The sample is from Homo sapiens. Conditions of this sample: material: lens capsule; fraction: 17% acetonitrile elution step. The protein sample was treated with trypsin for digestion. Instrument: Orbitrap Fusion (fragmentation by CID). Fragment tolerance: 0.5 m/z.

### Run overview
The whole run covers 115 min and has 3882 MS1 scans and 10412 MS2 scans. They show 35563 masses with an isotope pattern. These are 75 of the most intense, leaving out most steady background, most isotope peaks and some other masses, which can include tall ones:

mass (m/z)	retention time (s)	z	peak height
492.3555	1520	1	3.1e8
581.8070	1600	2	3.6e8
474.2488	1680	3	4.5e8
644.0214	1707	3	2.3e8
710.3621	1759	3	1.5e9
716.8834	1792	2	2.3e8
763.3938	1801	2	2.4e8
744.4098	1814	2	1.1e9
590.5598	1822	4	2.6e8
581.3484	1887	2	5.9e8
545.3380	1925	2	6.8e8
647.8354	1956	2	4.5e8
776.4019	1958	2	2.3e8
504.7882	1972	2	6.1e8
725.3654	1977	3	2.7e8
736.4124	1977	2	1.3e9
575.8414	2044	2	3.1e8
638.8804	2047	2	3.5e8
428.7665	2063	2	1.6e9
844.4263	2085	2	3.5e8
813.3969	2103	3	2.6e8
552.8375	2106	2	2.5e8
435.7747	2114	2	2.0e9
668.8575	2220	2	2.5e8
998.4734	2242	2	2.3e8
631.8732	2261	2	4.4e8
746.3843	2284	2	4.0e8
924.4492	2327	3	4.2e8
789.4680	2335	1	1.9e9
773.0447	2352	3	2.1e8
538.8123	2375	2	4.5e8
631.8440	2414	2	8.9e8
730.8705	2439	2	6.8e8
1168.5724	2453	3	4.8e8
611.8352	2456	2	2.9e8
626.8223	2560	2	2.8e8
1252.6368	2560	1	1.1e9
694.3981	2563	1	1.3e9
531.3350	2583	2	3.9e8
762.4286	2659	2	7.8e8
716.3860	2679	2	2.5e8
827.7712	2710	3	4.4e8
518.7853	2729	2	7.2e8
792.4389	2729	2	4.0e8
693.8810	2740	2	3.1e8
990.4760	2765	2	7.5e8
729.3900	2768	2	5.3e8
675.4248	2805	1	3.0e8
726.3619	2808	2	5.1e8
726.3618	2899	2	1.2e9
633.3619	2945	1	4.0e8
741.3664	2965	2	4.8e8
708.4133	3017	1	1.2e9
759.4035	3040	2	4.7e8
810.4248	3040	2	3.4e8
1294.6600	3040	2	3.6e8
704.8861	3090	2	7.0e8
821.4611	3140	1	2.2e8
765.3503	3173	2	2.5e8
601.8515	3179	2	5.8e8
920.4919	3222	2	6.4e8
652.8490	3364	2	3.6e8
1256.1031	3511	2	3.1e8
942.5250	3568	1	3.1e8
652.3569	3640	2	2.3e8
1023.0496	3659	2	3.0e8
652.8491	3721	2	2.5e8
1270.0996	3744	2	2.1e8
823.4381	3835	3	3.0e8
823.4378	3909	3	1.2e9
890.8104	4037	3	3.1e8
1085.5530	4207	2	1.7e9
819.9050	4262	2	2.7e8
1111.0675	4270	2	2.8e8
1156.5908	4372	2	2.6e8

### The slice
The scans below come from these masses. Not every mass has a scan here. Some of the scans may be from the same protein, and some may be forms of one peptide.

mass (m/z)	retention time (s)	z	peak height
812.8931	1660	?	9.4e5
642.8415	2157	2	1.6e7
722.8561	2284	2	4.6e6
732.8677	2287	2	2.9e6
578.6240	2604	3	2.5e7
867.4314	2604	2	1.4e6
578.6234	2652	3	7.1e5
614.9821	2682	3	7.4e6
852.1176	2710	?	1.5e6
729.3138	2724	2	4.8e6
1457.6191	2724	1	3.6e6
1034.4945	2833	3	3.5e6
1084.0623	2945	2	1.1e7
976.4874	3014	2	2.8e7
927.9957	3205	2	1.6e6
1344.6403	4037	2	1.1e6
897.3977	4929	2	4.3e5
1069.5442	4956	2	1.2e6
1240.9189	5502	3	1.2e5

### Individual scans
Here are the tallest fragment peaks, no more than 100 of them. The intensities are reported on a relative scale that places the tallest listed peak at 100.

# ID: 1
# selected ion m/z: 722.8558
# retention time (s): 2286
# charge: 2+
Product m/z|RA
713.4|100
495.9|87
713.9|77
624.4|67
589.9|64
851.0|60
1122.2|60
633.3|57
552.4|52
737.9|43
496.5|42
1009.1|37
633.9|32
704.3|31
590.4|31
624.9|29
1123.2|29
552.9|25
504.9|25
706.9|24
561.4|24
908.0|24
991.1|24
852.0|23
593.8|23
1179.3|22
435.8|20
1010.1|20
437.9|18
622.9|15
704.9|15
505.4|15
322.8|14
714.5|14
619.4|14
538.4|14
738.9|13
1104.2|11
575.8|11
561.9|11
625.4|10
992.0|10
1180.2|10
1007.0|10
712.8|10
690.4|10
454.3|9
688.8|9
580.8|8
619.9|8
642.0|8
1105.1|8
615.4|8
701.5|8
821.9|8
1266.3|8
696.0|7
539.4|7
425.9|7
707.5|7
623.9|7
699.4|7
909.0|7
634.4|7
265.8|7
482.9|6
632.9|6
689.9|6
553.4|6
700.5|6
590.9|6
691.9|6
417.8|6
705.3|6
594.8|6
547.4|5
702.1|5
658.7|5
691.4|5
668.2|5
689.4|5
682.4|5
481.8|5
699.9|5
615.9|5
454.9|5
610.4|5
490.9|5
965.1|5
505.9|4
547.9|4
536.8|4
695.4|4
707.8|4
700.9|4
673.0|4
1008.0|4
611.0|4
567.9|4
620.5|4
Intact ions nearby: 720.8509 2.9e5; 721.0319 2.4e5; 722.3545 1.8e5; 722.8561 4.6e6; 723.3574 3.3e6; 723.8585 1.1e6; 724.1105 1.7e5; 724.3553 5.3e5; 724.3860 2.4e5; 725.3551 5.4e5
Peak assignments: 265.8 [y2 +SC[Carbamidomethyl]], 322.8 [y3 +G], 435.8 [y4 +L], 536.8 [y5 +T], 593.8 [y6 +G], 706.9 [y7 +L], 821.9 [y8 +D], 1007.0 [y10 +GQ], 437.9 [b2 +[TMT6plex]-AH], 622.9 [b4 +GQ], 737.9 [b5 +D], 851.0 [b6 +L], 908.0 [b7 +G], 1009.1 [b8 +T], 504.9 [b8(2+)], 1122.2 [b9 +L], 1179.3 [b10 +G], 589.9 [b10(2+)], 1266.3 [b11 +S], 417.8 [y4-18], 575.8 [y6-18], 991.1 [b8-18], 1104.2 [b9-18], 713.4 [precursor-18(2+)], 594.8 [y6+i], 623.9 [b4+i], 738.9 [b5+i], 852.0 [b6+i], 909.0 [b7+i], 992.0 [b8-18+i], 1008.0 [y10+i], 1010.1 [b8+i], 1105.1 [b9-18+i], 1123.2 [b9+i], 1180.2 [b10+i]
Ranking:
  [TMT6plex]-AHGQDLGTLGSC[Carbamidomethyl] - 98%
From: Collagen alpha-3(IV) chain (COL4A3, Q01955)

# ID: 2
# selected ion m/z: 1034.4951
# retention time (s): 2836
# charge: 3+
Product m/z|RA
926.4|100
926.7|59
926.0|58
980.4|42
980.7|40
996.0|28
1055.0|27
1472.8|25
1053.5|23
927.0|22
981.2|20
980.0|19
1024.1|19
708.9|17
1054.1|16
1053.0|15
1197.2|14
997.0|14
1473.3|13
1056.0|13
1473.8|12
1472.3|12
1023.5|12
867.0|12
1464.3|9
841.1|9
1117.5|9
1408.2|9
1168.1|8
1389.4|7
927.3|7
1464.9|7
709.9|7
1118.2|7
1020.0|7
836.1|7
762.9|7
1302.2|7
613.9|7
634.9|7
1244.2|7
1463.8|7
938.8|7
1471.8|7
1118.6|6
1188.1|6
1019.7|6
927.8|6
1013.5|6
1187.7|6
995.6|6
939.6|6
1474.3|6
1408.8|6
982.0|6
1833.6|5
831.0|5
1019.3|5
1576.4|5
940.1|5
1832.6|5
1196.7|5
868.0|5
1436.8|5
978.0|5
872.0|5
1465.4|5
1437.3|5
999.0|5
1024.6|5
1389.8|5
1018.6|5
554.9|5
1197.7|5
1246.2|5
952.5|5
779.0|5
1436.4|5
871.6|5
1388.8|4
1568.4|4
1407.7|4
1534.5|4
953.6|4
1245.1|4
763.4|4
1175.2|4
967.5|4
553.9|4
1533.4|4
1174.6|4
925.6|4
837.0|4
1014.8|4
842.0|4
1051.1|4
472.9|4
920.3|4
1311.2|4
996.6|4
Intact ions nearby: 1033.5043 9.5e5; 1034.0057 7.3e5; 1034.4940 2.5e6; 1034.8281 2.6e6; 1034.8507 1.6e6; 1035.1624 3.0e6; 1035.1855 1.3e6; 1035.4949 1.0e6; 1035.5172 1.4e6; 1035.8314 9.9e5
Peak assignments: 708.9 [y7], 867.0 [y9 +GT], 996.0 [y10 +E], 1168.1 [y12 +GD], 1024.1 [y17(2+)], 1408.2 [y23(2+)], 613.9 [b4], 940.1 [b6 +YY], 1055.0 [b7 +D], 1576.4 [b11], 995.6 [b13(2+) +K[TMT6plex]G], 1053.5 [b14(2+) +D], 1117.5 [b15(2+) +E], 1197.2 [b17(2+) +GT], 1464.3 [b23(2+)], 709.9 [y7+i], 868.0 [y9+i], 1056.0 [b7+i]
Ranking:
  [TMT6plex]-GPTEYYDTYQEK[TMT6plex]GDEGTP[Oxidation]GPP[Oxidation]GPR - 40%
  [TMT6plex]-GPTEYYDTYQEK[TMT6plex]GDEGTPGPP[Oxidation]GP[Oxidation]R - 15%
  [TMT6plex]-GPTEYYDTYQEK[TMT6plex]GDEGTPGP[Oxidation]P[Oxidation]GPR - 5%
  [TMT6plex]-GPTEYYDTYQEK[TMT6plex]GDEGTP[Oxidation]GPPGP[Oxidation]R - 5%
These differ only in where the modification sits.
From: Collagen alpha-3(IV) chain (COL4A3, Q01955), if the peptide is right

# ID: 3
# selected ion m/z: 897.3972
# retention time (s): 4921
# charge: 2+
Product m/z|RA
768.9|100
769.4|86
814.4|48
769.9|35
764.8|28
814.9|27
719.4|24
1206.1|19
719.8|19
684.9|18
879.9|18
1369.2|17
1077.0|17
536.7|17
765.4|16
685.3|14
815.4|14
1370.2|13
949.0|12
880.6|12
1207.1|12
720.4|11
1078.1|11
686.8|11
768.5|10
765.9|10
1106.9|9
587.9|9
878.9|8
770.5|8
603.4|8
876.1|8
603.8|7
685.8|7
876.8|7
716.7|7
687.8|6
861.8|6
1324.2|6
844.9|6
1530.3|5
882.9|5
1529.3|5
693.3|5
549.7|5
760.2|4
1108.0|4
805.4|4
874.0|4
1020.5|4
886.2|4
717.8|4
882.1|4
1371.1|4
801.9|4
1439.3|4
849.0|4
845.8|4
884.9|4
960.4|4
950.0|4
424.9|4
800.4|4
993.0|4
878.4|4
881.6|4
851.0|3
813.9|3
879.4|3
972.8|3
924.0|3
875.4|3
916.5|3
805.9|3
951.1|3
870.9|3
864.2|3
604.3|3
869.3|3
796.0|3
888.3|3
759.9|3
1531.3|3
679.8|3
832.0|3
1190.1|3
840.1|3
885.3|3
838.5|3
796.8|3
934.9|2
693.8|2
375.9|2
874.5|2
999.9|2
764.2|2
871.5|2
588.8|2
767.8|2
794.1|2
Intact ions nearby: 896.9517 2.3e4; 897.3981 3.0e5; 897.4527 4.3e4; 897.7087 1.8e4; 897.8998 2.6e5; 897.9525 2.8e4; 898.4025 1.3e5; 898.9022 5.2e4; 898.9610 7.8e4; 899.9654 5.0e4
Peak assignments: 424.9 [y3 +C[Carbamidomethyl]VF], 844.9 [y6 +QEY], 801.9 [b5], 949.0 [b6 +F], 1077.0 [b7 +Q], 1369.2 [b9 +EY], 1529.3 [b10 +C[Carbamidomethyl]], 587.9 [y4 or b3], 1206.1 [y9 or b8], 845.8 [y6+i], 950.0 [b6+i], 1078.1 [b7+i], 1370.2 [b9+i], 1530.3 [b10+i]
Ranking:
  [TMT6plex]-DNEVDFQEYC[Carbamidomethyl]VF - 60%
From: Protein S100-A4 (S100A4, P26447), if the peptide is right

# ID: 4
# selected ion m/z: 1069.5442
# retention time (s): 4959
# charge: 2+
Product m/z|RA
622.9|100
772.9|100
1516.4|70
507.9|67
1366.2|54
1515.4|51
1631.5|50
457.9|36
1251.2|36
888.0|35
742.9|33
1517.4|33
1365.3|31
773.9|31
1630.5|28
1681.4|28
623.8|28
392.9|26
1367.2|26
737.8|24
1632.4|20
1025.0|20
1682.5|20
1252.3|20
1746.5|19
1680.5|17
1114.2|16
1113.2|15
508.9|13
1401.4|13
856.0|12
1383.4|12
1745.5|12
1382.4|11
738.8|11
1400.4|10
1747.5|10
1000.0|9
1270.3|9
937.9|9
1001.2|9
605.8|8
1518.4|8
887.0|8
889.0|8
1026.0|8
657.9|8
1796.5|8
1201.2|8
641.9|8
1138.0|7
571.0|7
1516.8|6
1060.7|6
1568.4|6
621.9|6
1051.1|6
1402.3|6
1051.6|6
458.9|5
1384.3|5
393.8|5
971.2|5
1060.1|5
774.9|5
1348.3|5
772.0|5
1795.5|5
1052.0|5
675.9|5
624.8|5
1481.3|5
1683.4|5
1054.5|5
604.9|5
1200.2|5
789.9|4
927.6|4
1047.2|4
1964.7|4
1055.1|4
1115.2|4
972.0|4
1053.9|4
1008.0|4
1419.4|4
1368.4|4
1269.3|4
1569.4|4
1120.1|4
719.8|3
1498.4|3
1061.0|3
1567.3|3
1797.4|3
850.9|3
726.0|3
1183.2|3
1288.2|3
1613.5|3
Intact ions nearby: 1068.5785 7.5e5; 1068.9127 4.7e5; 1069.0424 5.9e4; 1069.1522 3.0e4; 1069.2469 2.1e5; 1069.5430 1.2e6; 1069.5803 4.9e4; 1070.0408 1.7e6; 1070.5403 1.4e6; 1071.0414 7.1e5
Peak assignments: 392.9 [y3 +AFR], 507.9 [y4 +D], 622.9 [y5 +N[Deamidated]], 737.8 [y6 +D], 850.9 [y7 +I], 1025.0 [y9 +SS], 1251.2 [y11 +LI], 1365.3 [y12 +N], 1567.3 [y14 +SN[Deamidated]], 1680.5 [y15 +L], 1795.5 [y16 +D], 457.9 [b2 +[TMT6plex]-ID], 571.0 [b3 +L], 772.9 [b5 +SN[Deamidated]], 887.0 [b6 +N], 1113.2 [b8 +LI], 1200.2 [b9 +S], 1400.4 [b11 +SI], 1515.4 [b12 +D], 1630.5 [b13 +N[Deamidated]], 1745.5 [b14 +D], 604.9 [y5-18], 605.8 [y5-17], 1008.0 [y9-17], 1120.1 [y10-18], 1348.3 [y12-17], 1269.3 [b10-18], 1270.3 [b10-17], 1382.4 [b11-18], 1383.4 [b11-17], 1498.4 [b12-17], 1613.5 [b13-17], 393.8 [y3+i], 458.9 [b2+i], 508.9 [y4+i], 623.8 [y5+i], 738.8 [y6+i], 773.9 [b5+i], 1026.0 [y9+i], 1252.3 [y11+i], 1384.3 [b11-17+i]
Ranking:
  [TMT6plex]-IDLSN[Deamidated]NLISSIDN[Deamidated]DAFR - 45%
  [TMT6plex]-IDLSN[Deamidated]N[Deamidated]LISSIDNDAFR - 25%
  [TMT6plex]-IDLSNN[Deamidated]LISSIDN[Deamidated]DAFR - 25%
These differ only in where the modification sits.
From: Opticin (OPTC, Q9UBM4)

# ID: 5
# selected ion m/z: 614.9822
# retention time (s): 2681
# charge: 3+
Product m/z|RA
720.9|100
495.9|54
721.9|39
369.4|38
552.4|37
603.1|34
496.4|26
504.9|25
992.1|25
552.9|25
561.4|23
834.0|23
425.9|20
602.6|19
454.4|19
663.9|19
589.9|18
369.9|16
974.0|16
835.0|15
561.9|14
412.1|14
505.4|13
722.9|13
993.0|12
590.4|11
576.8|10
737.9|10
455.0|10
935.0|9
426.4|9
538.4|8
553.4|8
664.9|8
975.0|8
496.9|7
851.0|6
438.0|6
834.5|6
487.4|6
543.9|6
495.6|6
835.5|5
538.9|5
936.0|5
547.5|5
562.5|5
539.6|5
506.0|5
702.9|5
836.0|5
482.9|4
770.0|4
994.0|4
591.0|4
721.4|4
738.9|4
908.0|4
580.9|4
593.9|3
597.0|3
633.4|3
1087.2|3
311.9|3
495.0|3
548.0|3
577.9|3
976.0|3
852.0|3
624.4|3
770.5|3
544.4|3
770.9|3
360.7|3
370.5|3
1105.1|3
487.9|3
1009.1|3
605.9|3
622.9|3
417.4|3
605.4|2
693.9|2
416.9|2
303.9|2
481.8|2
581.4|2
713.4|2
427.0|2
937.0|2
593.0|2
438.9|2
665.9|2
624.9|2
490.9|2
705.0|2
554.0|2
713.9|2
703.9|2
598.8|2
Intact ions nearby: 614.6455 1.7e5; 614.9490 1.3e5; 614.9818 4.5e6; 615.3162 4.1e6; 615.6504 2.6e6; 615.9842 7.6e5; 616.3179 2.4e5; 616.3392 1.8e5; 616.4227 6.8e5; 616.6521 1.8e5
Relative to scan 1, this peptide measures about 398.23 Da heavier. Recurring here: scan 1's b2, b4, b5, b6, b7, b8, b8(2+) and b10(2+). Shifted by that mass: that scan's y2 to 663.9 (y5 here), y3 to 720.9 (y6 here), y4 to 834.0 (y7 here), y5 to 935.0 (y8 here), y6 to 992.1 (y9 here).
Peak assignments: 303.9 [y2 +Q[Deamidated]R], 416.9 [y3 +L], 576.8 [y4 +C[Carbamidomethyl]], 663.9 [y5 +S], 720.9 [y6 +G], 834.0 [y7 +L], 935.0 [y8 +T], 992.1 [y9 +G], 438.0 [b2 +[TMT6plex]-AH], 495.0 [b3 +G], 622.9 [b4 +Q], 737.9 [b5 +D], 369.4 [b5(2+)], 851.0 [b6 +L], 425.9 [b6(2+)], 908.0 [b7 +G], 454.4 [b7(2+)], 1009.1 [b8 +T], 504.9 [b8(2+)], 561.4 [b9(2+) +L], 589.9 [b10(2+) +G], 438.9 [b2+i], 577.9 [y4+i], 664.9 [y5+i], 738.9 [b5+i], 852.0 [b6+i], 936.0 [y8+i], 993.0 [y9+i]
Ranking:
  [TMT6plex]-AHGQDLGTLGSC[Carbamidomethyl]LQ[Deamidated]R - 98%
From: Collagen alpha-3(IV) chain (COL4A3, Q01955)

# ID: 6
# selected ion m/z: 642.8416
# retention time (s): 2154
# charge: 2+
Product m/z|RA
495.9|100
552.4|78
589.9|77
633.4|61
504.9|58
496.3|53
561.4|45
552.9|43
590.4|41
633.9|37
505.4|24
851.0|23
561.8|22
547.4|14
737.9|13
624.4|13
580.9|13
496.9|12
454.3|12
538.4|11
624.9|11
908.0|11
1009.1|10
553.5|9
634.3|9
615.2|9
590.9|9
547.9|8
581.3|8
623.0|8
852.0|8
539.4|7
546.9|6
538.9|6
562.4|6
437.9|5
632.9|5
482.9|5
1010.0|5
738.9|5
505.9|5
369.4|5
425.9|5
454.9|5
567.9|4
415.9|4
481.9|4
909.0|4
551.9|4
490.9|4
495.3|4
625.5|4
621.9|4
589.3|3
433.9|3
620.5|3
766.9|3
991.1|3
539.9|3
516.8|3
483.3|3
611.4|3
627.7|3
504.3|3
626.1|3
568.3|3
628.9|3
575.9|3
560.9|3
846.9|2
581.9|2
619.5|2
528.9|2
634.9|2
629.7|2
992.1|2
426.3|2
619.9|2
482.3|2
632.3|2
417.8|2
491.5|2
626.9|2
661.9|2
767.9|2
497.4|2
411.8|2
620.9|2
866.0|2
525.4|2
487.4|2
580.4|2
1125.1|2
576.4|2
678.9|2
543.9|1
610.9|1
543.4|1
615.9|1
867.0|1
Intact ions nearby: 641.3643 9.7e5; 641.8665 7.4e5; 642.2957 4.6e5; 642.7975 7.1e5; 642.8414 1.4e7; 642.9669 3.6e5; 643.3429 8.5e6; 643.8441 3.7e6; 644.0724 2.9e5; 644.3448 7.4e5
Compared with scan 1, the neutral mass is about 160.03 Da lighter. Shared peaks include that scan's b2, b4, b5, b6, b7, b8, b8(2+) and b10(2+). Moved by the same mass: scan 1's y6 to 433.9 (y5 here), y7 to 546.9 (y6 here).
Peak assignments: 433.9 [y5], 546.9 [y6 +L], 437.9 [b2 +[TMT6plex]-AH], 623.0 [b4 +GQ], 737.9 [b5 +D], 851.0 [b6 +L], 908.0 [b7 +G], 454.3 [b7(2+)], 1009.1 [b8 +T], 504.9 [b8(2+)], 561.4 [b9(2+) +L], 589.9 [b10(2+) +G], 415.9 [y5-18], 528.9 [y6-18], 991.1 [b8-18], 633.4 [precursor-18(2+)], 738.9 [b5+i], 852.0 [b6+i], 909.0 [b7+i], 1010.0 [b8+i]
Ranking:
  [TMT6plex]-AHGQDLGTLGS - 98%
From: Collagen alpha-3(IV) chain (COL4A3, Q01955)

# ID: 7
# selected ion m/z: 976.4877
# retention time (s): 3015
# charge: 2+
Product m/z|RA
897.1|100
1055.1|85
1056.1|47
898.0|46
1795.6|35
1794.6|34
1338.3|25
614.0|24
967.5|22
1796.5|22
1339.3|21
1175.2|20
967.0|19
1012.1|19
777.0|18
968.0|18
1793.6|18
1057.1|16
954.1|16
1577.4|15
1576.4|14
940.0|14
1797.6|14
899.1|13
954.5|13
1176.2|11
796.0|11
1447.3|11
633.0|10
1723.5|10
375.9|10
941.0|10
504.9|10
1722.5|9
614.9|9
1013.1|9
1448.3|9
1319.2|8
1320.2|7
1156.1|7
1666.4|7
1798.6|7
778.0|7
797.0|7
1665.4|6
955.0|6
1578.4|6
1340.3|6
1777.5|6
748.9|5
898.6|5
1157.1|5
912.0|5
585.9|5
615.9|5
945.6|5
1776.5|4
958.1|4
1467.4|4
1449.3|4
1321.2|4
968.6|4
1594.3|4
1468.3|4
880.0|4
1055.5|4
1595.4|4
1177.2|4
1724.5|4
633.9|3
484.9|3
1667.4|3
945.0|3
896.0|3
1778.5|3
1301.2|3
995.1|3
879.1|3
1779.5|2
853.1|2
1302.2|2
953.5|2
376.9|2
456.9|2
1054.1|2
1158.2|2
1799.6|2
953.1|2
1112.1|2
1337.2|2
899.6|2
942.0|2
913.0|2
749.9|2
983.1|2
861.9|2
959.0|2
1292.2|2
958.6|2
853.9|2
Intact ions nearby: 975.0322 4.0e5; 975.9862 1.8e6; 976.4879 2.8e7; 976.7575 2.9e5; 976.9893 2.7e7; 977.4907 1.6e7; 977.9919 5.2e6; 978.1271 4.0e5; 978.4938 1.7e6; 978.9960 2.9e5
Peak assignments: 375.9 [y1 +K[TMT6plex]], 504.9 [y2 +E], 633.0 [y3 +Q], 796.0 [y4 +Y], 897.1 [y5 +T], 1012.1 [y6 +D], 1175.2 [y7 +Y], 1338.3 [y8 +Y], 1467.4 [y9 +E], 1665.4 [y11 +PT], 484.9 [b3 +[TMT6plex]-GPT], 614.0 [b4 +E], 777.0 [b5 +Y], 940.0 [b6 +Y], 1055.1 [b7 +D], 1156.1 [b8 +T], 1319.2 [b9 +Y], 1447.3 [b10 +Q], 1576.4 [b11 +E], 879.1 [y5-18], 880.0 [y5-17], 995.1 [y6-17], 1301.2 [b9-18], 456.9 [a3], 585.9 [a4], 967.0 [precursor-18(2+)], 376.9 [y1+i], 614.9 [b4+i], 633.9 [y3+i], 797.0 [y4+i], 898.0 [y5+i], 941.0 [b6+i], 1013.1 [y6+i], 1157.1 [b8+i], 1176.2 [y7+i], 1302.2 [b9-18+i], 1339.3 [y8+i], 1448.3 [b10+i], 1468.3 [y9+i], 1577.4 [b11+i], 1666.4 [y11+i]
Ranking:
  [TMT6plex]-GPTEYYDTYQEK[TMT6plex] - 99%
From: Collagen alpha-3(IV) chain (COL4A3, Q01955)

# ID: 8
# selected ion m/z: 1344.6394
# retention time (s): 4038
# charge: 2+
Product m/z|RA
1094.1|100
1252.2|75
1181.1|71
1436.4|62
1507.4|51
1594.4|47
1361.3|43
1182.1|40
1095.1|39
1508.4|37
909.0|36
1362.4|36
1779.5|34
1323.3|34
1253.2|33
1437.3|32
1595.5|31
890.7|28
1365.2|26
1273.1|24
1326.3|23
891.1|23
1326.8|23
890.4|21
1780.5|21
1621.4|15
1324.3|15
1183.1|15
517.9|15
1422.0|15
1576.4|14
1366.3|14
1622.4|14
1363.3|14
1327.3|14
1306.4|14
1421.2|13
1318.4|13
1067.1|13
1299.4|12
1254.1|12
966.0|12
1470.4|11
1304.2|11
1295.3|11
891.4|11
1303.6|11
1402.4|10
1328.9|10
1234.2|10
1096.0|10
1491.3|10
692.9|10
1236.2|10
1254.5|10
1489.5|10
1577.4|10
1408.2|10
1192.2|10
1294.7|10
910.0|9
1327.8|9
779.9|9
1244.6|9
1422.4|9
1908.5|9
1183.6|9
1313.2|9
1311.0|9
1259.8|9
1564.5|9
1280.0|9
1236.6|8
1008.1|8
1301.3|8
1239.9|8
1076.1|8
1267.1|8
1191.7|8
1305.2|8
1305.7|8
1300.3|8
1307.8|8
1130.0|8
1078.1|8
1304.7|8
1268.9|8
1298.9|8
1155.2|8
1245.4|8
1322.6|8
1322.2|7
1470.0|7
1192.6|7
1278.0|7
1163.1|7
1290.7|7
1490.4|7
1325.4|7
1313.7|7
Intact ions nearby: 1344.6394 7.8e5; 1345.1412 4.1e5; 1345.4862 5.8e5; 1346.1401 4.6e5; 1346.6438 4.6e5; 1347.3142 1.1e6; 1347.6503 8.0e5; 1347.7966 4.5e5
Peak assignments: 1094.1 [y9], 1181.1 [y10 +S], 1252.2 [y11 +A], 1365.2 [y12 +L], 1436.4 [y13 +A], 1564.5 [y14 +Q], 1621.4 [y15 +G], 1779.5 [y17 +GT], 1908.5 [y18 +E], 779.9 [b6], 909.0 [b7 +E], 966.0 [b8 +G], 1067.1 [b9 +T], 1323.3 [b12 +GQA], 1507.4 [b14 +LA], 1594.4 [b15 +S], 1076.1 [y9-18], 1163.1 [y10-18], 891.1 [b7-18], 1489.5 [b14-18], 1576.4 [b15-18], 1295.3 [a12], 692.9 [y5 or b5], 1234.2 [b11-18 or y11-18], 910.0 [b7+i], 1095.1 [y9+i], 1182.1 [y10+i], 1253.2 [y11+i], 1324.3 [b12+i], 1366.3 [y12+i], 1437.3 [y13+i], 1508.4 [b14+i], 1595.5 [b15+i], 1622.4 [y15+i], 1780.5 [y17+i]
Ranking:
  [TMT6plex]-FTSAGSEGTGQALASPGSC[Carbamidomethyl]LEEFR - 50%
From: Collagen alpha-3(IV) chain (COL4A3, Q01955), if the peptide is right

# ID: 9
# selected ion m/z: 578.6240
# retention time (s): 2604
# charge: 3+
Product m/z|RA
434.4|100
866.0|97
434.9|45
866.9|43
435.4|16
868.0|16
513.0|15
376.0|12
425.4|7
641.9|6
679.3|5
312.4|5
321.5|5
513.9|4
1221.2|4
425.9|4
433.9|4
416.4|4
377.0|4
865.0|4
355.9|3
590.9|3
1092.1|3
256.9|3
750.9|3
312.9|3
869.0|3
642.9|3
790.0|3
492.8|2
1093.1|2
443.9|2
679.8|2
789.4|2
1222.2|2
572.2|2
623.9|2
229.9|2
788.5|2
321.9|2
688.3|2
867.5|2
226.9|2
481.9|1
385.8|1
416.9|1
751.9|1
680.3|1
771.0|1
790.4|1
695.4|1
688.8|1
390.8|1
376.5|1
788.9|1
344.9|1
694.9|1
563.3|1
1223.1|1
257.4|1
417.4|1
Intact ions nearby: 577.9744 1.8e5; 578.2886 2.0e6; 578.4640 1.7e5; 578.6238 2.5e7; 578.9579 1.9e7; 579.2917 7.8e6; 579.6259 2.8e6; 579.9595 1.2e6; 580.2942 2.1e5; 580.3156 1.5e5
Peak assignments: 376.0 [y1 +K[TMT6plex]], 513.0 [y2 +H], 256.9 [y2(2+)], 641.9 [y3 +E], 321.5 [y3(2+)], 434.4 [y5(2+) +PE], 443.9 [b2 +[TMT6plex]-DV], 590.9 [b3 +F], 750.9 [b4 +C[Carbamidomethyl]], 866.0 [b5 +D], 1092.1 [b7 +PE], 1221.2 [b8 +E], 679.3 [b9(2+) +H], 623.9 [y3-18], 513.9 [y2+i], 642.9 [y3+i], 751.9 [b4+i], 866.9 [b5+i], 1093.1 [b7+i], 1222.2 [b8+i]
Ranking:
  [TMT6plex]-DVFC[Carbamidomethyl]DPEEHK[TMT6plex] - 99%
From: Opticin (OPTC, Q9UBM4)

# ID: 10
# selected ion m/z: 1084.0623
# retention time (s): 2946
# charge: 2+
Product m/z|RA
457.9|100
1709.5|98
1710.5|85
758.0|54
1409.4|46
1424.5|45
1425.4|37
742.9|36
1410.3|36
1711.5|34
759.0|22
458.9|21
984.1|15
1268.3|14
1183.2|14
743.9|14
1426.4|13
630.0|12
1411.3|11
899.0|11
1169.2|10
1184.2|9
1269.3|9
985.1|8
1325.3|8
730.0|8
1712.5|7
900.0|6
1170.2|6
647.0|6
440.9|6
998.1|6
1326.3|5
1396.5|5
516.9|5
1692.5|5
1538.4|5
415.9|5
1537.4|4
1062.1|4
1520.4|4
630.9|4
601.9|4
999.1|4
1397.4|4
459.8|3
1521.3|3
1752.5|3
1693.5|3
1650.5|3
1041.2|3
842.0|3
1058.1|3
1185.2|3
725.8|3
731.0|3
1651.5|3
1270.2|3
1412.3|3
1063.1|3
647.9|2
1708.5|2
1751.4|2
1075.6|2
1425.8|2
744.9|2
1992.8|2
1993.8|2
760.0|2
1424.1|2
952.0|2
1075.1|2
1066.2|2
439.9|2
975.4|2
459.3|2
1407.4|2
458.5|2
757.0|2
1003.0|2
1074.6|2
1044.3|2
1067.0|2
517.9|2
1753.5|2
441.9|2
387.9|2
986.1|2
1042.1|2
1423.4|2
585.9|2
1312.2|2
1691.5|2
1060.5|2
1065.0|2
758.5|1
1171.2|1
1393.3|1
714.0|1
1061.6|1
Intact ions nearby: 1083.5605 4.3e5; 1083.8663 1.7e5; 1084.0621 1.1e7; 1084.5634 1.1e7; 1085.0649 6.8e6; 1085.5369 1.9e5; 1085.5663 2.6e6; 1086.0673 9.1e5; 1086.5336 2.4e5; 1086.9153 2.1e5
Peak assignments: 457.9 [y4], 742.9 [y7 +P[Oxidation]GD], 842.0 [y8 +V], 899.0 [y9 +G], 998.1 [y10 +V], 1183.2 [y12 +GQ], 1409.4 [y14 +PE], 1650.5 [y16 +LQ], 1751.4 [y17 +T], 415.9 [b2 +[TMT6plex]-GE], 516.9 [b3 +T], 758.0 [b5 +LQ], 984.1 [b7 +PE], 1041.2 [b8 +G], 1169.2 [b9 +Q], 1268.3 [b10 +V], 1325.3 [b11 +G], 1424.5 [b12 +V], 1709.5 [b15 +P[Oxidation]GD], 1407.4 [b12-17], 1691.5 [b15-18], 1692.5 [b15-17], 387.9 [a2], 730.0 [a5], 1396.5 [a12], 630.0 [y6 or b4], 517.9 [b3+i], 743.9 [y7+i], 900.0 [y9+i], 985.1 [b7+i], 999.1 [y10+i], 1042.1 [b8+i], 1170.2 [b9+i], 1184.2 [y12+i], 1269.3 [b10+i], 1326.3 [b11+i], 1410.3 [y14+i], 1425.4 [b12+i], 1651.5 [y16+i], 1693.5 [b15-17+i], 1710.5 [b15+i]
Ranking:
  [TMT6plex]-GETLQPEGQVGVP[Oxidation]GDP[Oxidation]GLR - 55%
From: Collagen alpha-3(IV) chain (COL4A3, Q01955), if the peptide is right

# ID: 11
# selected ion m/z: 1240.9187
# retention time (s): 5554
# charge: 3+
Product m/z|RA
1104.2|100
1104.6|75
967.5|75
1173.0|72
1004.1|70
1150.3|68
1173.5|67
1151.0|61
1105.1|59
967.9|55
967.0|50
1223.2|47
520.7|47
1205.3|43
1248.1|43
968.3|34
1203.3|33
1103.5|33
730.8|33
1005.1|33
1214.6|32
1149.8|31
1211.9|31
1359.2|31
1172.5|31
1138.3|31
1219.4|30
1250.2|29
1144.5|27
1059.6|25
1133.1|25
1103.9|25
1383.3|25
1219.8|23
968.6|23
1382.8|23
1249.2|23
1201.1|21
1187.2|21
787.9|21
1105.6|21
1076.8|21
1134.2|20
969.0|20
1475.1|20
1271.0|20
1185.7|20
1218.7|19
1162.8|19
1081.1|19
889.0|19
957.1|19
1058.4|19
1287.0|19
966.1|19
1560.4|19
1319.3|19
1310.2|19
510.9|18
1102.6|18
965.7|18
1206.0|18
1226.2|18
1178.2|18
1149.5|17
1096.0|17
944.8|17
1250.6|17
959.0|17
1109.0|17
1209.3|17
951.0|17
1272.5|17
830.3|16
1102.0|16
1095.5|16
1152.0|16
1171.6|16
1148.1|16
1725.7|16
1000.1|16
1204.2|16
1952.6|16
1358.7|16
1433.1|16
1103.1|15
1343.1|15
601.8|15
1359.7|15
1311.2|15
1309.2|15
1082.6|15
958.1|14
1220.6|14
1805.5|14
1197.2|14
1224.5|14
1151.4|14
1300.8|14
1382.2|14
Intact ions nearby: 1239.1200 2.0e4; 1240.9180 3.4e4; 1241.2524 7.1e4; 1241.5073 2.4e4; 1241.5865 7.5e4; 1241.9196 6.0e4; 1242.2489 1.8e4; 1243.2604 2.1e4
Peak assignments: 730.8 [y6], 957.1 [y8 +LL], 1104.2 [y9 +F], 1203.3 [y10 +V], 1095.5 [y18(2+)], 1359.2 [y23(2+)], 889.0 [b6], 1004.1 [b7 +D], 1133.1 [b8 +E], 959.0 [b15(2+)], 1081.1 [b17(2+) +DE], 1309.2 [b21(2+)], 1382.8 [b22(2+) +F], 958.1 [y8+i], 1005.1 [b7+i], 1134.2 [b8+i], 1204.2 [y10+i]
Ranking:
  [TMT6plex]-LVC[Carbamidomethyl]SVTDEDGPETHFDELEDVFLLETDNPR - 90%
From: Semaphorin-3C (SEMA3C, Q99985)

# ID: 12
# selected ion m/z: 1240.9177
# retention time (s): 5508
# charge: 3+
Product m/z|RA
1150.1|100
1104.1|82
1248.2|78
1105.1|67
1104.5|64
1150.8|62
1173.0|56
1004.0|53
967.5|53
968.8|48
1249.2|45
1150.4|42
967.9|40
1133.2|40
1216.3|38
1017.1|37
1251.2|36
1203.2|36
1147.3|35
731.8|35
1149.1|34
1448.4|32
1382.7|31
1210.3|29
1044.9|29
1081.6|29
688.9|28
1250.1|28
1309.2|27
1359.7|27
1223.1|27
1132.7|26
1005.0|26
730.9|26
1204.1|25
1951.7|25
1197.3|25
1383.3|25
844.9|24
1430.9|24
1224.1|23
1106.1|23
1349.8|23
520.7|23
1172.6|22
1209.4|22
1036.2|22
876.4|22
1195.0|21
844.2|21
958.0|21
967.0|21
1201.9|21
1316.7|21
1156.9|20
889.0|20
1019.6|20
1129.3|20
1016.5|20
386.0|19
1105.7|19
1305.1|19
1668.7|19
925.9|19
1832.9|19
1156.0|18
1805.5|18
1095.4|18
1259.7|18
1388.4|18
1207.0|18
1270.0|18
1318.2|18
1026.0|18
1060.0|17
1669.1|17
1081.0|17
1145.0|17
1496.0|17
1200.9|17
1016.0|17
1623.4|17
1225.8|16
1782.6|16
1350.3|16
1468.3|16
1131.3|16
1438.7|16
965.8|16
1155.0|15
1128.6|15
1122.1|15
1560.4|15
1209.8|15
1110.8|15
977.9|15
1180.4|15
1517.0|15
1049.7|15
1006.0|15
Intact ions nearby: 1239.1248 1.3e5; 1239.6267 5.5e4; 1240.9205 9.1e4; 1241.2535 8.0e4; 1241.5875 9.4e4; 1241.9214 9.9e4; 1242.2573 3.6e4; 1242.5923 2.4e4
Same precursor as scan 11. Shared peaks include scan 11's b8, b17(2+), b21(2+), b22(2+), y6, y9, y10 and y18(2+).
Peak assignments: 386.0 [y3 +NPR], 730.9 [y6 +ETD], 844.2 [y7 +L], 1104.1 [y9 +FL], 1203.2 [y10 +V], 1318.2 [y11 +D], 1560.4 [y13 +LE], 1951.7 [y16 +FDE], 1044.9 [y17(2+) +H], 1095.4 [y18(2+) +T], 688.9 [b4], 1004.0 [b7 +VTD], 1133.2 [b8 +E], 1248.2 [b9 +D], 1305.1 [b10 +G], 1016.5 [b16(2+)], 1081.0 [b17(2+) +E], 1201.9 [b19(2+) +LE], 1259.7 [b20(2+) +D], 1309.2 [b21(2+) +V], 1382.7 [b22(2+) +F], 1438.7 [b23(2+) +L], 1005.0 [b7+i], 1204.1 [y10+i], 1249.2 [b9+i]
Ranking:
  [TMT6plex]-LVC[Carbamidomethyl]SVTDEDGPETHFDELEDVFLLETDNPR - 99%
From: Semaphorin-3C (SEMA3C, Q99985)

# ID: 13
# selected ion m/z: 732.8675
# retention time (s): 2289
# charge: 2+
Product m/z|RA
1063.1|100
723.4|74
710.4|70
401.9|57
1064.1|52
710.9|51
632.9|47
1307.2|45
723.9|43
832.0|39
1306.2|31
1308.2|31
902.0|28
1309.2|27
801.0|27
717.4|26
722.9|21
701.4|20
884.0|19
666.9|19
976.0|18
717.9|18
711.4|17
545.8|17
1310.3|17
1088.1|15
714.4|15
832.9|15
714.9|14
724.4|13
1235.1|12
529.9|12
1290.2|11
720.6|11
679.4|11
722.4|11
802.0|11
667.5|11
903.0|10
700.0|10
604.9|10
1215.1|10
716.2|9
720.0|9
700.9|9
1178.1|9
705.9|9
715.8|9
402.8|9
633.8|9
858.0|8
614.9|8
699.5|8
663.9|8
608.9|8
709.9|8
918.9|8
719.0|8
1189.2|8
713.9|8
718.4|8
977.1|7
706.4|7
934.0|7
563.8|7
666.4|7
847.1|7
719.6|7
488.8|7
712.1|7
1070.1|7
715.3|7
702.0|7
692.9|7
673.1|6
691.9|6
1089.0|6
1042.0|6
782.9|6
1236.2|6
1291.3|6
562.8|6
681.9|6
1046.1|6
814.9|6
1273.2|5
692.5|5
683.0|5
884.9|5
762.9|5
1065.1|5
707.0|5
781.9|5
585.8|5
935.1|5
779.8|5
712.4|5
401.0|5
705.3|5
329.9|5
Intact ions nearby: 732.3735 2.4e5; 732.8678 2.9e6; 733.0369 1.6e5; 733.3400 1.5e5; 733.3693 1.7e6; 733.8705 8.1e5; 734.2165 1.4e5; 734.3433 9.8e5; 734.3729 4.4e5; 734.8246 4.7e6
Peak assignments: 562.8 [y4], 663.9 [y5 +T], 832.0 [y7 +PA], 976.0 [y9 +GS], 1063.1 [y10 +S], 1178.1 [y11 +D], 401.9 [b2 +[TMT6plex]-GD], 488.8 [b3 +S], 632.9 [b5 +GS], 801.0 [b7 +PA], 902.0 [b8 +T], 1088.1 [b9 +W], 1189.2 [b10 +T], 1290.2 [b11 +T], 717.9 [y6-17], 814.9 [y7-17], 1046.1 [y10-17], 614.9 [b5-18], 884.0 [b8-18], 1070.1 [b9-18], 604.9 [a5], 545.8 [b4 or y4-17], 723.4 [precursor-18(2+)], 402.8 [b2+i], 633.8 [b5+i], 802.0 [b7+i], 832.9 [y7+i], 884.9 [b8-18+i], 903.0 [b8+i], 977.1 [y9+i], 1064.1 [y10+i], 1089.0 [b9+i], 1291.3 [b11+i]
Ranking:
  [TMT6plex]-GDSGSPATWTTR - 90%
From: Collagen alpha-3(IV) chain (COL4A3, Q01955)

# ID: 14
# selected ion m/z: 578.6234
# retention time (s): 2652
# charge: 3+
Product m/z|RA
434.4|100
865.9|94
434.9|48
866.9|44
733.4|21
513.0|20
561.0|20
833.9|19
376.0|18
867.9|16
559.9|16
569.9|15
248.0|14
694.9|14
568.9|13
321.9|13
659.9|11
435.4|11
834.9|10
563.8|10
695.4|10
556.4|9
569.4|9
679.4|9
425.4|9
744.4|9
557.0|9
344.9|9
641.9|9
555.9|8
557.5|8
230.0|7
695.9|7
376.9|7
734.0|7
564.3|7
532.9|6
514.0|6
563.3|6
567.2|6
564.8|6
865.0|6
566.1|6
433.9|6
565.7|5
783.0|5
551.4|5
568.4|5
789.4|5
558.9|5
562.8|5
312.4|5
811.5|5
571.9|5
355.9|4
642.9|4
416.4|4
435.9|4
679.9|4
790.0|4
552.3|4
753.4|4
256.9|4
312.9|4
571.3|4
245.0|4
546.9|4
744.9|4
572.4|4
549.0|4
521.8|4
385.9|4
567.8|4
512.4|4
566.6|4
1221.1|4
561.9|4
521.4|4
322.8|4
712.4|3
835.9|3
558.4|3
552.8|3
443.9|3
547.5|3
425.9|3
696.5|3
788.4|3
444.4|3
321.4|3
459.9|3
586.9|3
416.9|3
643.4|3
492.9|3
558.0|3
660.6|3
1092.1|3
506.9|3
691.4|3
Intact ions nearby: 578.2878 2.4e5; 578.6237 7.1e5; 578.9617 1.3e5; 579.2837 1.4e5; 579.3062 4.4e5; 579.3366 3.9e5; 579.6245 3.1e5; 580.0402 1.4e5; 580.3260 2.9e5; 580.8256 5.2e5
The same precursor as scan 9. Shared peaks include that scan's b5, b7, b8, b9(2+), y1, y2, y3 and y5(2+).
Peak assignments: 376.0 [y1 +K[TMT6plex]], 513.0 [y2 +H], 641.9 [y3 +E], 434.4 [y5(2+) +PE], 694.9 [y9(2+)], 344.9 [b1 +[TMT6plex]-D], 443.9 [b2 +V], 865.9 [b5 +FC[Carbamidomethyl]D], 1092.1 [b7 +PE], 1221.1 [b8 +E], 679.4 [b9(2+) +H], 514.0 [y2+i], 642.9 [y3+i], 866.9 [b5+i]
Ranking:
  [TMT6plex]-DVFC[Carbamidomethyl]DPEEHK[TMT6plex] - 99%
From: Opticin (OPTC, Q9UBM4)

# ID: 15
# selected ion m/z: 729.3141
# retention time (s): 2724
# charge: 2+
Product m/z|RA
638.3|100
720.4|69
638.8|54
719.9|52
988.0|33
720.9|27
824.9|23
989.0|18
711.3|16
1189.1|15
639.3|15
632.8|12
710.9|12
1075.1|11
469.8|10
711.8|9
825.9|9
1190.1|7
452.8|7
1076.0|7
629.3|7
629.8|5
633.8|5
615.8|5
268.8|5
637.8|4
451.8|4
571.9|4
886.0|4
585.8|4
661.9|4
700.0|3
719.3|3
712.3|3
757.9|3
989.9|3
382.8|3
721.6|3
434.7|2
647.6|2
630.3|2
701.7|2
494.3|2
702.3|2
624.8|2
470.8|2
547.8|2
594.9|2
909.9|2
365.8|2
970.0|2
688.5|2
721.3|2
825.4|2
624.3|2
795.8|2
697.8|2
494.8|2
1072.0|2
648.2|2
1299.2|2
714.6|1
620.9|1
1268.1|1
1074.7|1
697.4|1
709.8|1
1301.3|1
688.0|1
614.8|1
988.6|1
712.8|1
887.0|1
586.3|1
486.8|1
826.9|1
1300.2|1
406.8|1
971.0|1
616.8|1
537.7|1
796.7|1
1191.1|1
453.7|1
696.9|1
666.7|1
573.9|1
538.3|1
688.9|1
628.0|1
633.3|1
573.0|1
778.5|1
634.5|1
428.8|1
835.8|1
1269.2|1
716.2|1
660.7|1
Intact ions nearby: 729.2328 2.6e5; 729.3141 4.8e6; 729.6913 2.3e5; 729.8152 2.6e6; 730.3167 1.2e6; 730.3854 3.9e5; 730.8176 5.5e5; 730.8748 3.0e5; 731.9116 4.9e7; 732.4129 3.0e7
Peak assignments: 268.8 [y2 +SY], 382.8 [y3 +N], 469.8 [y4 +S], 632.8 [y5 +Y], 661.9 [b4], 824.9 [b5 +Y], 988.0 [b6 +Y], 1075.1 [b7 +S], 1189.1 [b8 +N], 451.8 [y4-18], 452.8 [y4-17], 615.8 [y5-17], 720.4 [precursor-18(2+)], 453.7 [y4-17+i], 470.8 [y4+i], 616.8 [y5-17+i], 1076.0 [b7+i], 1190.1 [b8+i]
Ranking:
  [TMT6plex]-GTC[Carbamidomethyl]NYYSNSY - 98%
From: Collagen alpha-3(IV) chain (COL4A3, Q01955)

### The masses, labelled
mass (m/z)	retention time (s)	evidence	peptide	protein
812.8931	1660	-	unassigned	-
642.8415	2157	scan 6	[TMT6plex]-AHGQDLGTLGS	COL4A3
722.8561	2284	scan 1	[TMT6plex]-AHGQDLGTLGSC[Carbamidomethyl]	COL4A3
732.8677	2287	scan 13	[TMT6plex]-GDSGSPATWTTR	COL4A3
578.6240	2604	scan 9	[TMT6plex]-DVFC[Carbamidomethyl]DPEEHK[TMT6plex]	OPTC
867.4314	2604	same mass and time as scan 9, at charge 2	[TMT6plex]-DVFC[Carbamidomethyl]DPEEHK[TMT6plex]	OPTC
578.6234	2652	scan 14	[TMT6plex]-DVFC[Carbamidomethyl]DPEEHK[TMT6plex]	OPTC
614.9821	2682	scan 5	[TMT6plex]-AHGQDLGTLGSC[Carbamidomethyl]LQ[Deamidated]R	COL4A3
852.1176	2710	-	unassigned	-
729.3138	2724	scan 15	[TMT6plex]-GTC[Carbamidomethyl]NYYSNSY	COL4A3
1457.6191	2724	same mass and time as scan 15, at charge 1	[TMT6plex]-GTC[Carbamidomethyl]NYYSNSY	COL4A3
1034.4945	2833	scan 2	[TMT6plex]-GPTEYYDTYQEK[TMT6plex]GDEGTP[Oxidation]GPP[Oxidation]GPR (only a guess)	COL4A3, if the peptide is right
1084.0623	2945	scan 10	[TMT6plex]-GETLQPEGQVGVP[Oxidation]GDP[Oxidation]GLR (uncertain)	COL4A3, if the peptide is right
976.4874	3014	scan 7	[TMT6plex]-GPTEYYDTYQEK[TMT6plex]	COL4A3
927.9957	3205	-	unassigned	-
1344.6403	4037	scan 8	[TMT6plex]-FTSAGSEGTGQALASPGSC[Carbamidomethyl]LEEFR (uncertain)	COL4A3, if the peptide is right
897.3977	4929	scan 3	[TMT6plex]-DNEVDFQEYC[Carbamidomethyl]VF (uncertain)	S100A4, if the peptide is right
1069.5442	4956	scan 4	[TMT6plex]-IDLSN[Deamidated]NLISSIDN[Deamidated]DAFR (site uncertain)	OPTC
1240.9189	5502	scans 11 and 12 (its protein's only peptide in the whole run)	[TMT6plex]-LVC[Carbamidomethyl]SVTDEDGPETHFDELEDVFLLETDNPR	SEMA3C (rests on one peptide)

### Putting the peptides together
- Scans 1, 5, 6, 7, 13 and 15: 6 peptides of Collagen alpha-3(IV) chain (COL4A3, Q01955). These scans cover residues 342-353, 1433-1444, 1482-1496 and 1620-1629 of its 1670 residues. Scans 2, 8 and 10 may belong here too.
- Scans 4, 9 and 14: 2 peptides of Opticin (OPTC, Q9UBM4). These scans cover residues 182-198 and 286-295 of its 332 residues.